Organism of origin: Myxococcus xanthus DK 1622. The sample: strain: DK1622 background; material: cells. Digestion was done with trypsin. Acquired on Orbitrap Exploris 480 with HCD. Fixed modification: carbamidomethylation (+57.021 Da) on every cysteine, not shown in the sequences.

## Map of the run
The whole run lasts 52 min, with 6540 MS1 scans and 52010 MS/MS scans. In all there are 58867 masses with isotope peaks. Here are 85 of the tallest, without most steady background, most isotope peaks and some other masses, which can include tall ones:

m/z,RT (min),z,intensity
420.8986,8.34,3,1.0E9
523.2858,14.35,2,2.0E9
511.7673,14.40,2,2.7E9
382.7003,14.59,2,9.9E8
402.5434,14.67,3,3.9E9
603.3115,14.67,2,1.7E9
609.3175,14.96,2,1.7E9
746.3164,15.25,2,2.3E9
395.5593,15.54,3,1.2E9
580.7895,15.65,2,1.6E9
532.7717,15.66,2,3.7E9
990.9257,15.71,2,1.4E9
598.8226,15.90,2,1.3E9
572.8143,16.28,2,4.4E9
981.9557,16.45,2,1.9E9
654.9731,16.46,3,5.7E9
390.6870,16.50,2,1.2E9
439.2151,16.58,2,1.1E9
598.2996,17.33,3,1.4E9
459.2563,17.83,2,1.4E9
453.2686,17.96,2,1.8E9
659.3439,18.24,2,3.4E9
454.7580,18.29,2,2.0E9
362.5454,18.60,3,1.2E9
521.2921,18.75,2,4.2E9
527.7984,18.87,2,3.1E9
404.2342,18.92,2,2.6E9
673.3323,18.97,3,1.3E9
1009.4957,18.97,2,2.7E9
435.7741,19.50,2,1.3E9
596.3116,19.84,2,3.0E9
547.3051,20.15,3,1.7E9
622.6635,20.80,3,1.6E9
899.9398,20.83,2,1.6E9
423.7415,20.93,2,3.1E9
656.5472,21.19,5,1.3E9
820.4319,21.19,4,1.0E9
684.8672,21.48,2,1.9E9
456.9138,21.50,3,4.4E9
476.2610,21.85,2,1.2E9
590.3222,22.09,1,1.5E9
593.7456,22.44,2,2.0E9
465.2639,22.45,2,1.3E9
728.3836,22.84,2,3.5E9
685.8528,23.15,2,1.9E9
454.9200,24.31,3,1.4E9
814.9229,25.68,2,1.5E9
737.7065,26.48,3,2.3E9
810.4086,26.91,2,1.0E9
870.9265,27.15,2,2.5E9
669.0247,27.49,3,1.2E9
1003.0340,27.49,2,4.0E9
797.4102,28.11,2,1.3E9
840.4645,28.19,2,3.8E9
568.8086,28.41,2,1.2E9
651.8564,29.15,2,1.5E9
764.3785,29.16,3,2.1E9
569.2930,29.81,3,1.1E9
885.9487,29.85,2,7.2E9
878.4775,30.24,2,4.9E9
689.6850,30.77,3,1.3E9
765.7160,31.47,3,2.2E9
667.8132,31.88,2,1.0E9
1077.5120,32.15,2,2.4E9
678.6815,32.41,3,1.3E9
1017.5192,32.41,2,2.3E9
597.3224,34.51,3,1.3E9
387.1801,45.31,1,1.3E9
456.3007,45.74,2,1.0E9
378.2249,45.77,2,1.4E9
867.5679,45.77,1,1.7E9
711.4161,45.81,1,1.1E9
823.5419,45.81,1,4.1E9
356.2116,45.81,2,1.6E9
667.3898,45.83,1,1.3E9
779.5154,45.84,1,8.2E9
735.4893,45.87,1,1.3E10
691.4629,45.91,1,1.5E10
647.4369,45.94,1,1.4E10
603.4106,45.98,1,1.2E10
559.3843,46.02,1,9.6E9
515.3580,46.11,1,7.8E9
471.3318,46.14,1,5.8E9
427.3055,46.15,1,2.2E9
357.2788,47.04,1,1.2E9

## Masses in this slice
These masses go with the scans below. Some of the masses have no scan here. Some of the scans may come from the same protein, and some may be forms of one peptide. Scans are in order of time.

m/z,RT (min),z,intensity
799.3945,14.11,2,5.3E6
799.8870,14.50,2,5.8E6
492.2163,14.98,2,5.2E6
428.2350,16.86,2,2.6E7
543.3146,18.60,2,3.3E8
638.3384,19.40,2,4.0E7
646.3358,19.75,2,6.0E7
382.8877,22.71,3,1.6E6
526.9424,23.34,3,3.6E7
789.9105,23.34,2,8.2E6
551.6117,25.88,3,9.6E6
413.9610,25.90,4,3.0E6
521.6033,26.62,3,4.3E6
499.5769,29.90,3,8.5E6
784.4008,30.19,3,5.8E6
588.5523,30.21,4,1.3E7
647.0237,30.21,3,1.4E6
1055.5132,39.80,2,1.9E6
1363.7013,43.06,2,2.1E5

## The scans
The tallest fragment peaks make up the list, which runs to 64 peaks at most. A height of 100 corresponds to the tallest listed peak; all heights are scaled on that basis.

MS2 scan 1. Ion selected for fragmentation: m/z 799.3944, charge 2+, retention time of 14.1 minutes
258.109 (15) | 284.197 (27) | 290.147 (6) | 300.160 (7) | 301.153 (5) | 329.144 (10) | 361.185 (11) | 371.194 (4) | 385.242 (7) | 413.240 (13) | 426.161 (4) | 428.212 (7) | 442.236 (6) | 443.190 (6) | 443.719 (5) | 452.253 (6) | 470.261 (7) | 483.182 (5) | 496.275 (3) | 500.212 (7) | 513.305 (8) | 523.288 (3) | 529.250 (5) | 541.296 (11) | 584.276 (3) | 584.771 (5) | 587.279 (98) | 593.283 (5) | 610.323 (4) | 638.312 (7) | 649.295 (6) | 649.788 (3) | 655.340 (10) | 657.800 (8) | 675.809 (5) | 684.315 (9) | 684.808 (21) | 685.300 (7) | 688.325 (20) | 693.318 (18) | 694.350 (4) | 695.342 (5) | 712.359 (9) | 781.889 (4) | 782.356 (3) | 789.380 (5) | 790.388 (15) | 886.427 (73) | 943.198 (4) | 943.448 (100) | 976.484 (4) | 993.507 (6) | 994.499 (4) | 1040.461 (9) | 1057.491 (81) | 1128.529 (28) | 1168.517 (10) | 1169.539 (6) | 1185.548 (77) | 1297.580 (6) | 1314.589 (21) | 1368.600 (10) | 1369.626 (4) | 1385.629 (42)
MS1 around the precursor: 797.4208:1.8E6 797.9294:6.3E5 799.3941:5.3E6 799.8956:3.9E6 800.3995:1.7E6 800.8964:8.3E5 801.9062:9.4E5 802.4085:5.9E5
Putative peptide: LVAEGANGPTTPEADR
Est. probability: 99%
Fragment matches: {"internal AEG": 258.109, "b3": 284.197, "y2": 290.147, "internal AEGA": 329.144, "y3": 361.185, "a4": 385.242, "b4": 413.240, "y8++": 443.719, "b5-H2O": 452.253, "b5": 470.261, "a6": 513.305, "b6-H2O": 523.288, "y10++": 529.250, "b6": 541.296, "y12-H2O++": 584.276, "y5": 587.279, "y12++": 593.283, "b7-NH3": 638.312, "b7": 655.340, "y13++": 657.800, "y14-H2O++": 684.315, "y14-NH3++": 684.808, "y6": 688.325, "y14++": 693.318, "b8-H2O": 694.350, "b8-NH3": 695.342, "b8": 712.359, "y7": 789.380, "parent-H2O++": 790.388, "y8": 886.427, "y9": 943.448, "b11-H2O": 993.507, "y10-NH3": 1040.461, "y10": 1057.491, "y11": 1128.529, "y12-NH3": 1168.517, "y12": 1185.548, "y13": 1314.589, "y14-NH3": 1368.600, "y14": 1385.629}

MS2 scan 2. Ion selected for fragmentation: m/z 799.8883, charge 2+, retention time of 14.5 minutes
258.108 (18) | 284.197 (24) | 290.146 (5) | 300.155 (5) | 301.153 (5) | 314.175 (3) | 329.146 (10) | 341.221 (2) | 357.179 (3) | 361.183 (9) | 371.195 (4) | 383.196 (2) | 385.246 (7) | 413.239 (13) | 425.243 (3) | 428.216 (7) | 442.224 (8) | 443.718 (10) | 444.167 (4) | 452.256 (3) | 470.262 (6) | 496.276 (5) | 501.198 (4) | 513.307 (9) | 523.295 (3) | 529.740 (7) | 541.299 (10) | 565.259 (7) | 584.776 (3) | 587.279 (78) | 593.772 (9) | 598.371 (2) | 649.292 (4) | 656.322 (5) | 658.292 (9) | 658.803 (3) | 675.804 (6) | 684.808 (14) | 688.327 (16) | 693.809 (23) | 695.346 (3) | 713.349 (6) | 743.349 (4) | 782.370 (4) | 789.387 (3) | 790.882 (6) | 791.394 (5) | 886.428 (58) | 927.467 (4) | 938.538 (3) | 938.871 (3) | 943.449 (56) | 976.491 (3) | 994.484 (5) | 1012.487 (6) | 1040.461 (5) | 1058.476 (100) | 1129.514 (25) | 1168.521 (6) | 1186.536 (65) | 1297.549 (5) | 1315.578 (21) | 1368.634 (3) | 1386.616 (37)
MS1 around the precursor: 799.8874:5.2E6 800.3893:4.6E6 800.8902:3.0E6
Against scan 1, the neutral mass is about 0.99 Da heavier. The peaks in common include that scan's b6, y2, y3, y5, y6, y8, y8++ and y9. Shifted by that mass, divided by the ion's charge: scan 1's b7 to 656.322, b8 to 713.349, y10 to 1058.476, y10++ to 529.740, y11 to 1129.514.
Putative peptide: LVAEGAN[Deamidated]GPTTPEADR
Est. probability: 99%
Fragment matches: {"internal AEG": 258.108, "b3": 284.197, "y2": 290.146, "internal VAE": 300.155, "internal AEGA": 329.146, "internal VAEG": 357.179, "y3": 361.183, "a4": 385.246, "b4": 413.239, "y8++": 443.718, "b5-H2O": 452.256, "b5": 470.262, "a6": 513.307, "y10++": 529.740, "b6": 541.299, "y11++": 565.259, "y5": 587.279, "y12++": 593.772, "y13-H2O++": 649.292, "b7": 656.322, "y13++": 658.292, "y14-H2O++": 684.808, "y6": 688.327, "y14++": 693.809, "b8": 713.349, "y15++": 743.349, "parent-H2O++": 790.882, "y8": 886.428, "y9": 943.449, "b11-H2O": 994.484, "b11": 1012.487, "y10-H2O": 1040.461, "y10": 1058.476, "y11": 1129.514, "y12-H2O": 1168.521, "y12": 1186.536, "y13": 1315.578, "y14": 1386.616}

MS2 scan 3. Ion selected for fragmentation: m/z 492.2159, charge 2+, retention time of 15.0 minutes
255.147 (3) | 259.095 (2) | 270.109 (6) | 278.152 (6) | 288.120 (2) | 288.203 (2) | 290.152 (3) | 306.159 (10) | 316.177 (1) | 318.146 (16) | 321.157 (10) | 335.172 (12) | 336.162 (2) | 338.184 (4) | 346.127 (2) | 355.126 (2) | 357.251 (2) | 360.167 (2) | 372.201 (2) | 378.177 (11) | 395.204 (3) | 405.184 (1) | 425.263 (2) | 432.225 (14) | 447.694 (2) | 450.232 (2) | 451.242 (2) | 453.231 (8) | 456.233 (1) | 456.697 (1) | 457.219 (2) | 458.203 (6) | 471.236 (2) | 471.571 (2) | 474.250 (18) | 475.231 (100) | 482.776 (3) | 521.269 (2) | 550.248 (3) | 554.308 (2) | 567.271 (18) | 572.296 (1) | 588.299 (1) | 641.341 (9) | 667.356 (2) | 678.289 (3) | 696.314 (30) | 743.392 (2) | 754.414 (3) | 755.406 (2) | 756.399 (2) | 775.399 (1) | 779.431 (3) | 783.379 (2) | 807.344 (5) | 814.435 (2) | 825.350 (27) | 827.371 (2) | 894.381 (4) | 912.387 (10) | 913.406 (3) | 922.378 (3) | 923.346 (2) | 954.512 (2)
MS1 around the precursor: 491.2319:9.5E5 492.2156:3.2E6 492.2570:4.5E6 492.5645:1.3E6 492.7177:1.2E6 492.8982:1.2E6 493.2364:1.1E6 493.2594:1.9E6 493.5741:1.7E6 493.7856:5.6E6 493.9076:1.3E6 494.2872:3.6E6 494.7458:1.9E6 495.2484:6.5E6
Putative peptide: ASEENFMR
Est. probability: 99%
Fragment matches: {"b3-H2O": 270.109, "b3": 288.120, "y2": 306.159, "internal SEE": 346.127, "y7-H2O++": 447.694, "y3": 453.231, "y7++": 456.697, "y4-NH3": 550.248, "y4": 567.271, "y5": 696.314, "y6-H2O": 807.344, "y6": 825.350, "y7-H2O": 894.381, "y7": 912.387}
Probable second peptide in the scan: GM[Oxidation]ETSEALSEHIR, 3+, precursor 492.56. Ions: y2 288.203, y3 425.263, y4 554.308, y5 641.341, b9 922.378

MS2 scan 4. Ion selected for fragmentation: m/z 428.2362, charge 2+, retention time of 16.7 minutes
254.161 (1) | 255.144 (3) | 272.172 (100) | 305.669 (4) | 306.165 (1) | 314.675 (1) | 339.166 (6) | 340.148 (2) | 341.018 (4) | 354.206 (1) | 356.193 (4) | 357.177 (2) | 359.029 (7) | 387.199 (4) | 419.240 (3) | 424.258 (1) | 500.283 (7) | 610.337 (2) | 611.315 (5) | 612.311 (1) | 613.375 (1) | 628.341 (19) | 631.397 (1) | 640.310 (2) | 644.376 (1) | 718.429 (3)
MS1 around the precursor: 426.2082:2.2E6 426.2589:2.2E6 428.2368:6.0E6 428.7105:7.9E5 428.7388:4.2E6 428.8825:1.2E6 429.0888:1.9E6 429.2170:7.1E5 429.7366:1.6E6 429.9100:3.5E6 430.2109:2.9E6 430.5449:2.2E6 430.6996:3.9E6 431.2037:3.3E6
Putative peptide: GGIQIDPR
Est. probability: 98%
Fragment matches: {"y2-H2O": 254.161, "y2-NH3": 255.144, "y2": 272.172, "y5-H2O++": 305.669, "y5-NH3++": 306.165, "y5++": 314.675, "b4-NH3": 339.166, "b4": 356.193, "internal QID": 357.177, "y3": 387.199, "y4": 500.283, "y5-H2O": 610.337, "y5-NH3": 611.315, "y5": 628.341}

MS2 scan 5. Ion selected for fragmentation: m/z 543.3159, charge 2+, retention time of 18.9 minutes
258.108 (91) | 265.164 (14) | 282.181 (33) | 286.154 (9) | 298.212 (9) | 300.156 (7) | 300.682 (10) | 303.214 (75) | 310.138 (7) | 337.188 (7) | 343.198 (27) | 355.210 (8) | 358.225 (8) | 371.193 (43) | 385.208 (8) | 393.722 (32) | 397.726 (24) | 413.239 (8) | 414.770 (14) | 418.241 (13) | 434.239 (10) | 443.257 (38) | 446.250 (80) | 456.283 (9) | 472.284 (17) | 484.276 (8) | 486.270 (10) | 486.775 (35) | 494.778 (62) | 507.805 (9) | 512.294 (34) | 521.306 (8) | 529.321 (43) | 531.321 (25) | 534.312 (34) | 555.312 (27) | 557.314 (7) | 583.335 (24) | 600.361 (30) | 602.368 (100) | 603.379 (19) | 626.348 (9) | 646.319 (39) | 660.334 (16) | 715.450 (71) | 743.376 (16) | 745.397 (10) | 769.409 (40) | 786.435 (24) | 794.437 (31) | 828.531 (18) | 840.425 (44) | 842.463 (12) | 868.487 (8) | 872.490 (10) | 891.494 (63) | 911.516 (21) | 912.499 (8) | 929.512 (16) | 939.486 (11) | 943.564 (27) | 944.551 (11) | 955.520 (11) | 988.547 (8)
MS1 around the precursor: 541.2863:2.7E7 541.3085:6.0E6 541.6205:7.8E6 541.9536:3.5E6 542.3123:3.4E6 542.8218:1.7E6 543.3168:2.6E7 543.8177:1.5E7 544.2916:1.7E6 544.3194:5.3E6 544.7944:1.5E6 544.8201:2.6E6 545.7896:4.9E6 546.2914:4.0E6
Putative peptide: AADLIALDKR
Est. probability: 90%
Fragment matches: {"b3": 258.108, "internal LIA": 298.212, "internal ADL": 300.156, "y2": 303.214, "a4": 343.198, "y6++": 358.225, "b4": 371.193, "internal ADLI": 413.239, "y7++": 414.770, "y3": 418.241, "a5": 456.283, "y8++": 472.284, "b5": 484.276, "y9++": 507.805, "y4": 531.321, "parent-H2O++": 534.312, "b6": 555.312, "y5": 602.368, "y6": 715.450, "y7": 828.531, "b9": 911.516, "y8": 943.564}

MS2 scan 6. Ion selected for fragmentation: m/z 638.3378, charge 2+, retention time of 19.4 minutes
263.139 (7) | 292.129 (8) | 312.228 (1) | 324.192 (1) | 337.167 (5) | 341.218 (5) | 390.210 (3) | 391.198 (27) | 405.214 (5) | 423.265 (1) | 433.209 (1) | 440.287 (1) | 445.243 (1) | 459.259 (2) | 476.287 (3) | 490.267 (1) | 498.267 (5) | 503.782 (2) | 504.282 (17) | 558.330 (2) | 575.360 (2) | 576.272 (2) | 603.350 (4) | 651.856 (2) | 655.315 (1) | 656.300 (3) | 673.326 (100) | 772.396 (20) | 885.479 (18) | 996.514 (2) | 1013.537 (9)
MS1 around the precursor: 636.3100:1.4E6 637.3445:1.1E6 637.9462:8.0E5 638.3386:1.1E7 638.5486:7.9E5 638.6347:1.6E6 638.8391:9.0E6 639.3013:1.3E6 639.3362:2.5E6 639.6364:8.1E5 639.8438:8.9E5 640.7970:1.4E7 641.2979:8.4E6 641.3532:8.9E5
Putative peptide: VYQLVPGESQR
Est. probability: 99%
Fragment matches: {"b2": 263.139, "internal YQ": 292.129, "y6++": 337.167, "internal QLV": 341.218, "y3": 390.210, "b3": 391.198, "internal YQL": 405.214, "a4": 476.287, "y9-H2O++": 498.267, "b4": 504.282, "y5": 576.272, "b5": 603.350, "y6-H2O": 655.315, "y6-NH3": 656.300, "y6": 673.326, "y7": 772.396, "y8": 885.479, "y9-NH3": 996.514, "y9": 1013.537}

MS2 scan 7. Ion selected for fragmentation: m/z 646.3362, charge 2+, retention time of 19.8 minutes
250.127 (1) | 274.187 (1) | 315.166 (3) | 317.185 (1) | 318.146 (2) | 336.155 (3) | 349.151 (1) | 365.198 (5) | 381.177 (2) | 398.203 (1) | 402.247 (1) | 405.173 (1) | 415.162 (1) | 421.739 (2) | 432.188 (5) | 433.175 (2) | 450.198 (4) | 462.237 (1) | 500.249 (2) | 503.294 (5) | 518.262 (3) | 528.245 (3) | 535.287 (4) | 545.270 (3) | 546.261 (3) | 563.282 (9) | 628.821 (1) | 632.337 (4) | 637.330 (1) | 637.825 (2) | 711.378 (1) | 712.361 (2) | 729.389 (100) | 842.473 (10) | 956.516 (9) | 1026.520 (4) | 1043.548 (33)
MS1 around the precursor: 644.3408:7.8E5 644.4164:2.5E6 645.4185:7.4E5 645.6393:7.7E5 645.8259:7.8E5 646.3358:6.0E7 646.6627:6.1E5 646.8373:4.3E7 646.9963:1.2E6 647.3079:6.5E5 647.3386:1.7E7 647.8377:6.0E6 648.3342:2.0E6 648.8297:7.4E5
Putative peptide: TFSNLPETQVR
Est. probability: 99%
Fragment matches: {"y2": 274.187, "internal SNL": 315.166, "b3-H2O": 318.146, "b3": 336.155, "internal FSN": 349.151, "y6++": 365.198, "y3": 402.247, "y7++": 421.739, "b4-H2O": 432.188, "b4-NH3": 433.175, "b4": 450.198, "internal FSNL": 462.237, "y4": 503.294, "a5": 535.287, "b5-H2O": 545.270, "b5-NH3": 546.261, "b5": 563.282, "y5": 632.337, "parent-H2O++": 637.330, "parent-NH3++": 637.825, "y6-H2O": 711.378, "y6-NH3": 712.361, "y6": 729.389, "y7": 842.473, "y8": 956.516, "y9-NH3": 1026.520, "y9": 1043.548}

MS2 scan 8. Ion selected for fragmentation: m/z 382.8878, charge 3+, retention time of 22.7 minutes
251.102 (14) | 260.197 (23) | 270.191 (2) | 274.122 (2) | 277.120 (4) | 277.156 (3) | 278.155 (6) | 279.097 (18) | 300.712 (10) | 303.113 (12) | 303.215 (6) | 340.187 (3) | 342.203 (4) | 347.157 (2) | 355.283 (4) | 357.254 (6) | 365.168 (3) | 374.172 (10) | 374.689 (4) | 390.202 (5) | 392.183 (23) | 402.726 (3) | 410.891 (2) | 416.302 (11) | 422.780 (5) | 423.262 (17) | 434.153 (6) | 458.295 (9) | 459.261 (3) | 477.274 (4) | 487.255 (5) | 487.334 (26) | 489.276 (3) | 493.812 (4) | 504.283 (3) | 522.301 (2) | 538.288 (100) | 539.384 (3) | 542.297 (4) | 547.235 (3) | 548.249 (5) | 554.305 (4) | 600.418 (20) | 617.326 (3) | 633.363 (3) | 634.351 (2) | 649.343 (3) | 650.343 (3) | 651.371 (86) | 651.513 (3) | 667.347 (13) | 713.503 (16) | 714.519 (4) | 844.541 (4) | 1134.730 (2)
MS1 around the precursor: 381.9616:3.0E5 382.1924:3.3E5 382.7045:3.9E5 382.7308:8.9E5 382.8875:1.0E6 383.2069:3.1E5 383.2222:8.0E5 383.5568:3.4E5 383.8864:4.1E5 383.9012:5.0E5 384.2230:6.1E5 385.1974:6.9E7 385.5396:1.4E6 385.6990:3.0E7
Putative peptide: CAAMILALKR
Est. probability: 99%
Fragment matches: {"internal AAM": 274.122, "y5++": 300.712, "b3": 303.113, "y2": 303.215, "y6++": 357.254, "y3": 416.302, "y7++": 422.780, "b4": 434.153, "y8++": 458.295, "y4": 487.334, "y9++": 493.812, "b5": 547.235, "y5": 600.418, "y6": 713.503, "y7": 844.541}

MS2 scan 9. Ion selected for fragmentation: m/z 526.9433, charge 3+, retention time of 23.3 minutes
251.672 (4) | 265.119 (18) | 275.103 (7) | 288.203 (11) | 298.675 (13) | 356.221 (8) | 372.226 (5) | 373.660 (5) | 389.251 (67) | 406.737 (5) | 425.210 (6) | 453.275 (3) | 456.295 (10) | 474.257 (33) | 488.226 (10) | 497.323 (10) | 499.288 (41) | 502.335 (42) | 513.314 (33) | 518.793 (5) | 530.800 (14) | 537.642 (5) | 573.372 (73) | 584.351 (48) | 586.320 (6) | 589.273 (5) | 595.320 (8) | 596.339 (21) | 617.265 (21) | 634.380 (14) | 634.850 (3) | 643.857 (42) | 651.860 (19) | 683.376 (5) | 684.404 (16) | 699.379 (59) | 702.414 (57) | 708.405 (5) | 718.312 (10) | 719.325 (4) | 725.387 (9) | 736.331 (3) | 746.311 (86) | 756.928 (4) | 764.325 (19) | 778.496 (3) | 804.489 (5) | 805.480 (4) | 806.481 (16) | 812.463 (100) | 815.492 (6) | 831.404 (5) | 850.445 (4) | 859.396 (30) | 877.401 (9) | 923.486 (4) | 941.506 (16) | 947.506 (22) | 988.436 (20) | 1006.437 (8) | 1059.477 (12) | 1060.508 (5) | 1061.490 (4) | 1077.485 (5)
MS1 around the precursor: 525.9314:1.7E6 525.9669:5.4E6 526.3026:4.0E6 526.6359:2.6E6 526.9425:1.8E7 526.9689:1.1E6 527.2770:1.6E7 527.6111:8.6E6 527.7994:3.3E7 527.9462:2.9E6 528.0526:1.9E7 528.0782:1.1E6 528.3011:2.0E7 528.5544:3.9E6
Putative peptide: EYGREEIEAITLR
Est. probability: 99%
Fragment matches: {"y4++": 251.672, "a2": 265.119, "b2-H2O": 275.103, "y2": 288.203, "y3-NH3": 372.226, "b6-H2O++": 373.660, "y3": 389.251, "b4-H2O": 488.226, "y4": 502.335, "y5": 573.372, "b5-H2O": 617.265, "y11-H2O++": 634.850, "y11++": 643.857, "y6-H2O": 684.404, "y6": 702.414, "y12++": 725.387, "a6": 736.331, "b6-H2O": 746.311, "b6": 764.325, "y7": 815.492, "b7-H2O": 859.396, "b7": 877.401, "b8-H2O": 988.436, "b9-H2O": 1059.477, "b9": 1077.485}
Probable second peptide in the scan: LELDAGPALR, 2+, precursor 527.80. Ions: b3 356.221, y4 456.295, y5 513.314, y6 584.351, y7 699.379, y8 812.463, y9 941.506

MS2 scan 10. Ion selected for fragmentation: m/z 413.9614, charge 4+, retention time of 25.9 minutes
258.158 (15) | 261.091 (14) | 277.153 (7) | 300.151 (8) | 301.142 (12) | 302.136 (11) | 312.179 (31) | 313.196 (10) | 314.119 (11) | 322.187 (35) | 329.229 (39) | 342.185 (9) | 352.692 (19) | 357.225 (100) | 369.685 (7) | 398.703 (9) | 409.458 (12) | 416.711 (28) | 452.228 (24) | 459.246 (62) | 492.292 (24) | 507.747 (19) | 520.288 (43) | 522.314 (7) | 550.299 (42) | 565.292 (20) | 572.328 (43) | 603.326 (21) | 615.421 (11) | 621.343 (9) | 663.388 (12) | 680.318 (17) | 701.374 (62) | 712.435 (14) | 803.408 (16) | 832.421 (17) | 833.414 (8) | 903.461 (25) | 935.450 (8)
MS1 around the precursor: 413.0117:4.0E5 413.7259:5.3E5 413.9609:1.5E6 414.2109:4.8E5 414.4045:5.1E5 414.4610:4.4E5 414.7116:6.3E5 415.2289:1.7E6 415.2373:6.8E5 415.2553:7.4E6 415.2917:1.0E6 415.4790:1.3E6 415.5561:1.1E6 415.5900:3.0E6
Putative peptide: RTVYTEAMEIFHR
Est. probability: 99%
Fragment matches: {"b2": 258.158, "internal ME": 261.091, "internal TEA": 302.136, "y2": 312.179, "a3": 329.229, "y5-H2O++": 342.185, "b3": 357.225, "parent-H2O++++": 409.458, "y6++": 416.711, "y7++": 452.228, "y3": 459.246, "a4": 492.292, "y8-H2O++": 507.747, "b4": 520.288, "y4": 572.328, "b5-H2O": 603.326, "b5": 621.343, "y5": 701.374, "b7-H2O": 803.408, "y6": 832.421, "y7": 903.461}

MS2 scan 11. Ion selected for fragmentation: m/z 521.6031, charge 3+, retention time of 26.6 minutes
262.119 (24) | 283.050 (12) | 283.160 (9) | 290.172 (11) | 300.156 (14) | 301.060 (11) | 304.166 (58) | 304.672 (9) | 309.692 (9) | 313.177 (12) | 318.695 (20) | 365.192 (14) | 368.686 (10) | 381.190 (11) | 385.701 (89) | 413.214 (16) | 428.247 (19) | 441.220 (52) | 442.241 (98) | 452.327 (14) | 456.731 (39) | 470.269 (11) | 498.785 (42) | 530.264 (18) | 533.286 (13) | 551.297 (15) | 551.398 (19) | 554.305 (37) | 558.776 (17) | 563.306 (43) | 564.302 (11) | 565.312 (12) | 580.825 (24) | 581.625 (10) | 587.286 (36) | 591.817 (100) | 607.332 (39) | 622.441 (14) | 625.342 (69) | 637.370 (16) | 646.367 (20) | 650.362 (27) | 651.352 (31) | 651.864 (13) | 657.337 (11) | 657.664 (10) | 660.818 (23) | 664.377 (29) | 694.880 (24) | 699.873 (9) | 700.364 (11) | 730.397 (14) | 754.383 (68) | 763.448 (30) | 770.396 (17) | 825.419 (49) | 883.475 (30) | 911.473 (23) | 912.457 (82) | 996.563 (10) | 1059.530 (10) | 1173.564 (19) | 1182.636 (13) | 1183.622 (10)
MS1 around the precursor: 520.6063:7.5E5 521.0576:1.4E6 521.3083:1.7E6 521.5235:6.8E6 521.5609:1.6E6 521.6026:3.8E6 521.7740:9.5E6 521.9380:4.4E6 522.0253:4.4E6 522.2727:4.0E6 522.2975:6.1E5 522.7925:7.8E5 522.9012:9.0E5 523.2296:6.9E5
Putative peptide: RIEAHYLLEGFSQ
Est. probability: 99%
Fragment matches: {"internal LEG": 300.156, "b5++": 304.166, "b6++": 385.701, "b7++": 442.241, "b4": 470.269, "b8++": 498.785, "b9-H2O++": 554.305, "b9++": 563.306, "b10++": 591.817, "b5": 607.332, "b6": 770.396, "b7": 883.475, "b8": 996.563, "b10": 1182.636}
Probable second peptide in the scan: IGAVHSVVFGGFSAEALHER, 4+, precursor 521.52. Ions: y3 441.220, b6 565.312, y5 625.342, b7 664.377, y6 754.383, b8 763.448, y7 825.419, y8 912.457, y11 1173.564

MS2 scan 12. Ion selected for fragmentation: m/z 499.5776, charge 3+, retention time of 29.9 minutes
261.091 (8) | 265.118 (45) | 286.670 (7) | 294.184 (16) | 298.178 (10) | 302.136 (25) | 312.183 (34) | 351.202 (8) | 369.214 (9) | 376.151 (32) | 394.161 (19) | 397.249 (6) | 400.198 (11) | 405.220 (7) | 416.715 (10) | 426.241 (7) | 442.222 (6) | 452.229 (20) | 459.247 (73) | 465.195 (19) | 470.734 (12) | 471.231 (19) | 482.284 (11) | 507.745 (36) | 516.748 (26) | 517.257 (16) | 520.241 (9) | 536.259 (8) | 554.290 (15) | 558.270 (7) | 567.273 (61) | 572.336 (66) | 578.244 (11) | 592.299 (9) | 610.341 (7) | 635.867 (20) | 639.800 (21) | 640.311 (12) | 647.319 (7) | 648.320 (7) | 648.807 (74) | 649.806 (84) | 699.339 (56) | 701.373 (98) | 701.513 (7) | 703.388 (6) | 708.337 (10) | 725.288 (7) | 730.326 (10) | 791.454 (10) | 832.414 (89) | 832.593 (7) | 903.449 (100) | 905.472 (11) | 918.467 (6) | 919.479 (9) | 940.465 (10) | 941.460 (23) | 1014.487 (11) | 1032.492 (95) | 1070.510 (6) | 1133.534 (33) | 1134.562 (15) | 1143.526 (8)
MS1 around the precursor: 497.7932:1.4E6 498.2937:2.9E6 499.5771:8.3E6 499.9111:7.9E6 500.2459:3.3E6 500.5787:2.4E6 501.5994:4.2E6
Compared with scan 10, the neutral mass is about 156.11 Da lighter. Recurring here: that scan's y3, y4, y5, y6, y6++, y7 and y7++.
Putative peptide: TVYTEAMEIFHR
Est. probability: 99%
Fragment matches: {"internal ME": 261.091, "internal YT": 265.118, "y4++": 286.670, "internal TEA": 302.136, "internal YTE-H2O": 376.151, "internal YTE": 394.161, "y6++": 416.715, "y3-NH3": 442.222, "y7++": 452.229, "y3": 459.247, "internal YTEA": 465.195, "y8-H2O++": 507.745, "y8++": 516.748, "y9-H2O++": 558.270, "y9++": 567.273, "y4": 572.336, "y10-H2O++": 639.800, "y10++": 648.807, "y5": 701.373, "y6": 832.414, "y7": 903.449, "y8-H2O": 1014.487, "y8": 1032.492, "y9": 1133.534}

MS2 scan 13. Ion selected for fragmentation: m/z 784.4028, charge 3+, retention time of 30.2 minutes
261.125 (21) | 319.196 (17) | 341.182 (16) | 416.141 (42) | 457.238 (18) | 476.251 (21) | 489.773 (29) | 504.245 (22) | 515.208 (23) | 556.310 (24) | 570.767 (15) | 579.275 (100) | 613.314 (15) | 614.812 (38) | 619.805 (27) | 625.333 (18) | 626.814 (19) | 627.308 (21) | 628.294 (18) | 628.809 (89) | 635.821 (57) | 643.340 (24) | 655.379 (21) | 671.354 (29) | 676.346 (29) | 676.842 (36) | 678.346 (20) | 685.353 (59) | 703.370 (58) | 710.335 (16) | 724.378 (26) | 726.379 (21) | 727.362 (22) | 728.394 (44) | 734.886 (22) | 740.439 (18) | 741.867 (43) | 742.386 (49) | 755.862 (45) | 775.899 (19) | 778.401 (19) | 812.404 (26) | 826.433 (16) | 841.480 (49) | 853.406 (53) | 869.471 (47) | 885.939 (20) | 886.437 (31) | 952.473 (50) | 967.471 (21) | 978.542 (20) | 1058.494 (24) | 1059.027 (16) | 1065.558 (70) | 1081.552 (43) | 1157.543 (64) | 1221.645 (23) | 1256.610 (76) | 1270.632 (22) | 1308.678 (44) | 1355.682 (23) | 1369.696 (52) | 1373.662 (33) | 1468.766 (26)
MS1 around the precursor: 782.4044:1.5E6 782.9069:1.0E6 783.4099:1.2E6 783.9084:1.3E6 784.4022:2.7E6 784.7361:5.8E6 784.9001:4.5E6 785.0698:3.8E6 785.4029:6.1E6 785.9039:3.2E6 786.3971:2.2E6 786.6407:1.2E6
Putative peptide: VRLELEEPDYEHIFYVTAK
Est. probability: 99%
Fragment matches: {"y3": 319.196, "y8++": 489.773, "y10-H2O++": 626.814, "y10-NH3++": 627.308, "y10++": 635.821, "y6": 728.394, "y12++": 741.867, "b12++": 755.862, "parent-H2O+++": 778.401, "b13++": 812.404, "y7": 841.480, "b7": 869.471, "b14++": 885.939, "b14++ 13C": 886.437, "b15++": 967.471, "y8": 978.542, "b9": 1081.552, "y10": 1270.632, "b11": 1373.662}

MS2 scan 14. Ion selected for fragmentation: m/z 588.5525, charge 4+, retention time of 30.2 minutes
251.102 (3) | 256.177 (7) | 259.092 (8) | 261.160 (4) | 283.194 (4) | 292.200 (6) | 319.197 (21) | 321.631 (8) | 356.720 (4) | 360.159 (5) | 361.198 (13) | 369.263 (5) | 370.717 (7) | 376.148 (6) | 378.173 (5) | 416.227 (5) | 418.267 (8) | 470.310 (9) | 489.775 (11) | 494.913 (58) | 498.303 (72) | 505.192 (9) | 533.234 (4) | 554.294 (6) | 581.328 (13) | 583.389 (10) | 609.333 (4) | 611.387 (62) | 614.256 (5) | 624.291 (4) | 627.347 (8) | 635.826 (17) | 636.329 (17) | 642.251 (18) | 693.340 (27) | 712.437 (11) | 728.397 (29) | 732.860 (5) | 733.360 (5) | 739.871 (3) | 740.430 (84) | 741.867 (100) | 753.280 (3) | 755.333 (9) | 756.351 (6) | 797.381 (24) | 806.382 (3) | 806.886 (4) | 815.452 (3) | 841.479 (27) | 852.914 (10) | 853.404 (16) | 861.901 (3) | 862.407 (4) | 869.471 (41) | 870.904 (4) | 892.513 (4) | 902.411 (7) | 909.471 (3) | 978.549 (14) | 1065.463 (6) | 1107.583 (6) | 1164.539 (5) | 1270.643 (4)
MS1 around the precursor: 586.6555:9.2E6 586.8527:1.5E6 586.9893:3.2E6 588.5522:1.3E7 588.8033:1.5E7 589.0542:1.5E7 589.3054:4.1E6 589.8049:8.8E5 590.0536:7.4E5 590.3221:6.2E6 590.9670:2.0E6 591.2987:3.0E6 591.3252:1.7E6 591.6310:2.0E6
The same neutral mass as scan 13, at another charge and at about the same time. Recurring here: scan 13's y3, y6, y7, y8, y8++, y10, y10++ and y12++.
Putative peptide: VRLELEEPDYEHIFYVTAK
Est. probability: 99%
Fragment matches: {"b2": 256.177, "internal EE": 259.092, "internal IF": 261.160, "y3": 319.197, "b3": 369.263, "b6++": 370.717, "internal PDY": 376.148, "y4": 418.267, "a4": 470.310, "y8++": 489.775, "y12+++": 494.913, "b4": 498.303, "internal EPDY": 505.192, "y9++": 554.294, "y5": 581.328, "a5": 583.389, "b5": 611.387, "y10++": 635.826, "y10++ 13C": 636.329, "internal PDYEH": 642.251, "y11++": 693.340, "a6": 712.437, "y6": 728.397, "y12-H2O++": 732.860, "y12-NH3++": 733.360, "b6": 740.430, "y12++": 741.867, "internal PDYEHI": 755.333, "y13-H2O++": 797.381, "y13++": 806.382, "y13++ 13C": 806.886, "y7": 841.479, "y14-H2O++": 861.901, "y14-H2O++ 13C": 862.407, "b7": 869.471, "y14++": 870.904, "y8": 978.549, "y9": 1107.583, "y10": 1270.643}

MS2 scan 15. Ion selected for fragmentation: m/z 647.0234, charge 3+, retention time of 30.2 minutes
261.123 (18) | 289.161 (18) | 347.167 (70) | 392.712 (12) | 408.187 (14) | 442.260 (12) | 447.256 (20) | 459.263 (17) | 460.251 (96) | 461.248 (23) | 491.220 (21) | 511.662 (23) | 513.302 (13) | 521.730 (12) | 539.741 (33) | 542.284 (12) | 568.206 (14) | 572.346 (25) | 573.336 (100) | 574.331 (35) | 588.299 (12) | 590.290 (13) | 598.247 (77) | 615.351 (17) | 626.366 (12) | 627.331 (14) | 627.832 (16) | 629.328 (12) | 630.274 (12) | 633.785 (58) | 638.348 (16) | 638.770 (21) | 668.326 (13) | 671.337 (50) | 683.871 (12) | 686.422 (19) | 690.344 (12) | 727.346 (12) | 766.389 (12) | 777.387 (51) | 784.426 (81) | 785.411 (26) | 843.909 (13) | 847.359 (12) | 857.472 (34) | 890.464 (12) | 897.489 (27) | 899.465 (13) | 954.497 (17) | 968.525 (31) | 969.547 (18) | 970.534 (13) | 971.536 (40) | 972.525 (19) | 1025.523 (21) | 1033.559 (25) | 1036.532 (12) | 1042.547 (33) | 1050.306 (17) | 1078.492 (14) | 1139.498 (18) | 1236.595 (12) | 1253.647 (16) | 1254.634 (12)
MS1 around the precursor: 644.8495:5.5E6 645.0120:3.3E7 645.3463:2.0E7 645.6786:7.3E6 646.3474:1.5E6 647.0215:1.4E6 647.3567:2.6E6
Putative peptide: NKEGLELLANGNIILN[Deamidated]GR
Est. probability: 95%
Fragment matches: {"y3": 347.167, "b7++": 392.712, "y4": 460.251, "b5": 542.284, "y5": 573.336, "y12-NH3++": 626.366, "b12++": 627.331, "b12++ 13C": 627.832, "b6": 671.337, "b13++": 683.871, "y6": 686.422, "b7": 784.426, "y8": 857.472, "b8": 897.489, "y9-NH3": 954.497, "b9": 968.525, "y9": 971.536, "y10-NH3": 1025.523, "y10": 1042.547, "b12": 1253.647}

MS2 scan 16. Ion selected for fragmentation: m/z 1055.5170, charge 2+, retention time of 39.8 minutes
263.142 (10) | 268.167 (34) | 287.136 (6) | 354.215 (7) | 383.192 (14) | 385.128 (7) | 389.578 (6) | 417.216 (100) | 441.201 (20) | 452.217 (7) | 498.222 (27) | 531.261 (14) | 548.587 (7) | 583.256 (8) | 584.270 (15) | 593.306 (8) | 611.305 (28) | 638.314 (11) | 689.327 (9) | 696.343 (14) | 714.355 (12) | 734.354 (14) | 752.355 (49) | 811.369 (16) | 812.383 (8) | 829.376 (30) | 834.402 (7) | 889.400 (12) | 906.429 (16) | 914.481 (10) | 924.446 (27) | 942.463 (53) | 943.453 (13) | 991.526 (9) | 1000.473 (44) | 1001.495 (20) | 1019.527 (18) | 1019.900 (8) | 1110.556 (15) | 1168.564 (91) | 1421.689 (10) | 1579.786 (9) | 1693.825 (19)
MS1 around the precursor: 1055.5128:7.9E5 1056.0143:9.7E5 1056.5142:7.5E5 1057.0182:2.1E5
Putative peptide: SMIGPDIDIPAPDVGTNPGIM
Est. probability: 90%
Fragment matches: {"y2": 263.142, "internal IGP": 268.167, "internal IGPD": 383.192, "y4": 417.216, "internal PDID": 441.201, "y5": 531.261, "b6-H2O": 583.256, "internal PDVGTN": 584.270, "y7": 689.327, "b7-H2O": 696.343, "b7": 714.355, "b8-H2O": 811.369, "b8": 829.376, "b9-H2O": 924.446, "b9": 942.463, "y10": 1000.473, "b11": 1110.556, "y12": 1168.564, "b14": 1421.689, "b16": 1579.786, "b17": 1693.825}

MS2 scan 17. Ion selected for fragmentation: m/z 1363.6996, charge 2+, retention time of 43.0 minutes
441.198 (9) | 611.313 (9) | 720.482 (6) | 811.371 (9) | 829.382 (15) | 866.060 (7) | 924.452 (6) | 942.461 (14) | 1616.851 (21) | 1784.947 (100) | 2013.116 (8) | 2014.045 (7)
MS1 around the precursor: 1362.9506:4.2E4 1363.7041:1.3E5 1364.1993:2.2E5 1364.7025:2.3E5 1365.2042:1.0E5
Relative to scan 16, the neutral mass is about 616.37 Da heavier. The peaks in common include scan 16's b8 and b9. Shifted by that mass: that scan's y10 to 1616.851 (y15 here), y12 to 1784.947 (y17 here).
Putative peptide: SMIGPDIDIPAPDVGTNPGIMALLYR
Est. probability: 60%
Other possibilities: none of these (confidence 40%)
Fragment matches: {"internal PDID": 441.198, "b8-H2O": 811.371, "b8": 829.382, "b9-H2O": 924.452, "b9": 942.461, "y15": 1616.851, "y17": 1784.947}

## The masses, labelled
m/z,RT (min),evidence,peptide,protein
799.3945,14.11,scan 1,LVAEGANGPTTPEADR,Glu/Leu/Phe/Val dehydrogenase (A0A7Y4IFH3)
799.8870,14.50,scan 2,LVAEGAN[Deamidated]GPTTPEADR,Glu/Leu/Phe/Val dehydrogenase (A0A7Y4IFH3)
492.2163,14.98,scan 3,ASEENFMR,Glu/Leu/Phe/Val dehydrogenase (A0A7Y4IFH3)
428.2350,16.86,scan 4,GGIQIDPR,Glu/Leu/Phe/Val dehydrogenase (A0A7Y4IFH3)
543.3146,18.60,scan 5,AADLIALDKR,Glu/Leu/Phe/Val dehydrogenase (A0A7Y4IFH3)
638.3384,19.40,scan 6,VYQLVPGESQR,Glu/Leu/Phe/Val dehydrogenase (A0A7Y4IFH3)
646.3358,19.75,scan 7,TFSNLPETQVR,Glu/Leu/Phe/Val dehydrogenase (A0A7Y4IFH3)
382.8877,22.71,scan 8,CAAMILALKR,Glu/Leu/Phe/Val dehydrogenase (A0A7Y4IFH3)
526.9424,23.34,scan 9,EYGREEIEAITLR,Glu/Leu/Phe/Val dehydrogenase (A0A7Y4IFH3)
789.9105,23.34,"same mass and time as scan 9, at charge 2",EYGREEIEAITLR,Glu/Leu/Phe/Val dehydrogenase (A0A7Y4IFH3)
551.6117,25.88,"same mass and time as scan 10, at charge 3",RTVYTEAMEIFHR,Glu/Leu/Phe/Val dehydrogenase (A0A7Y4IFH3)
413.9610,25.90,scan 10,RTVYTEAMEIFHR,Glu/Leu/Phe/Val dehydrogenase (A0A7Y4IFH3)
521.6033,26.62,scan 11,RIEAHYLLEGFSQ,Glu/Leu/Phe/Val dehydrogenase (A0A7Y4IFH3)
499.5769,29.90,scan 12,TVYTEAMEIFHR,Glu/Leu/Phe/Val dehydrogenase (A0A7Y4IFH3)
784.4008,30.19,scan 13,VRLELEEPDYEHIFYVTAK,Glu/Leu/Phe/Val dehydrogenase (A0A7Y4IFH3)
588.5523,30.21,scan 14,VRLELEEPDYEHIFYVTAK,Glu/Leu/Phe/Val dehydrogenase (A0A7Y4IFH3)
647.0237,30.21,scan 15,NKEGLELLANGNIILN[Deamidated]GR,Glu/Leu/Phe/Val dehydrogenase (A0A7Y4IFH3)
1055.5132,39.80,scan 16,SMIGPDIDIPAPDVGTNPGIM,Glu/Leu/Phe/Val dehydrogenase (A0A7Y4IFH3)
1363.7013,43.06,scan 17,SMIGPDIDIPAPDVGTNPGIMALLYR (uncertain),"Glu/Leu/Phe/Val dehydrogenase (A0A7Y4IFH3), if the peptide is right"

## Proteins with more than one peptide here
- Scans 1, 2, 3, 4, 5, 6, 7, 8, 9, 10, 11, 12, 13, 14, 15 and 16: 14 peptides of Glu/Leu/Phe/Val dehydrogenase (HNV28_08255, A0A7Y4IFH3). These scans cover residues 2-9, 17-58, 73-101, 122-132, 185-205, 212-232, 395-410 and 495-516 of its 516 residues. Scan 17 may belong here too.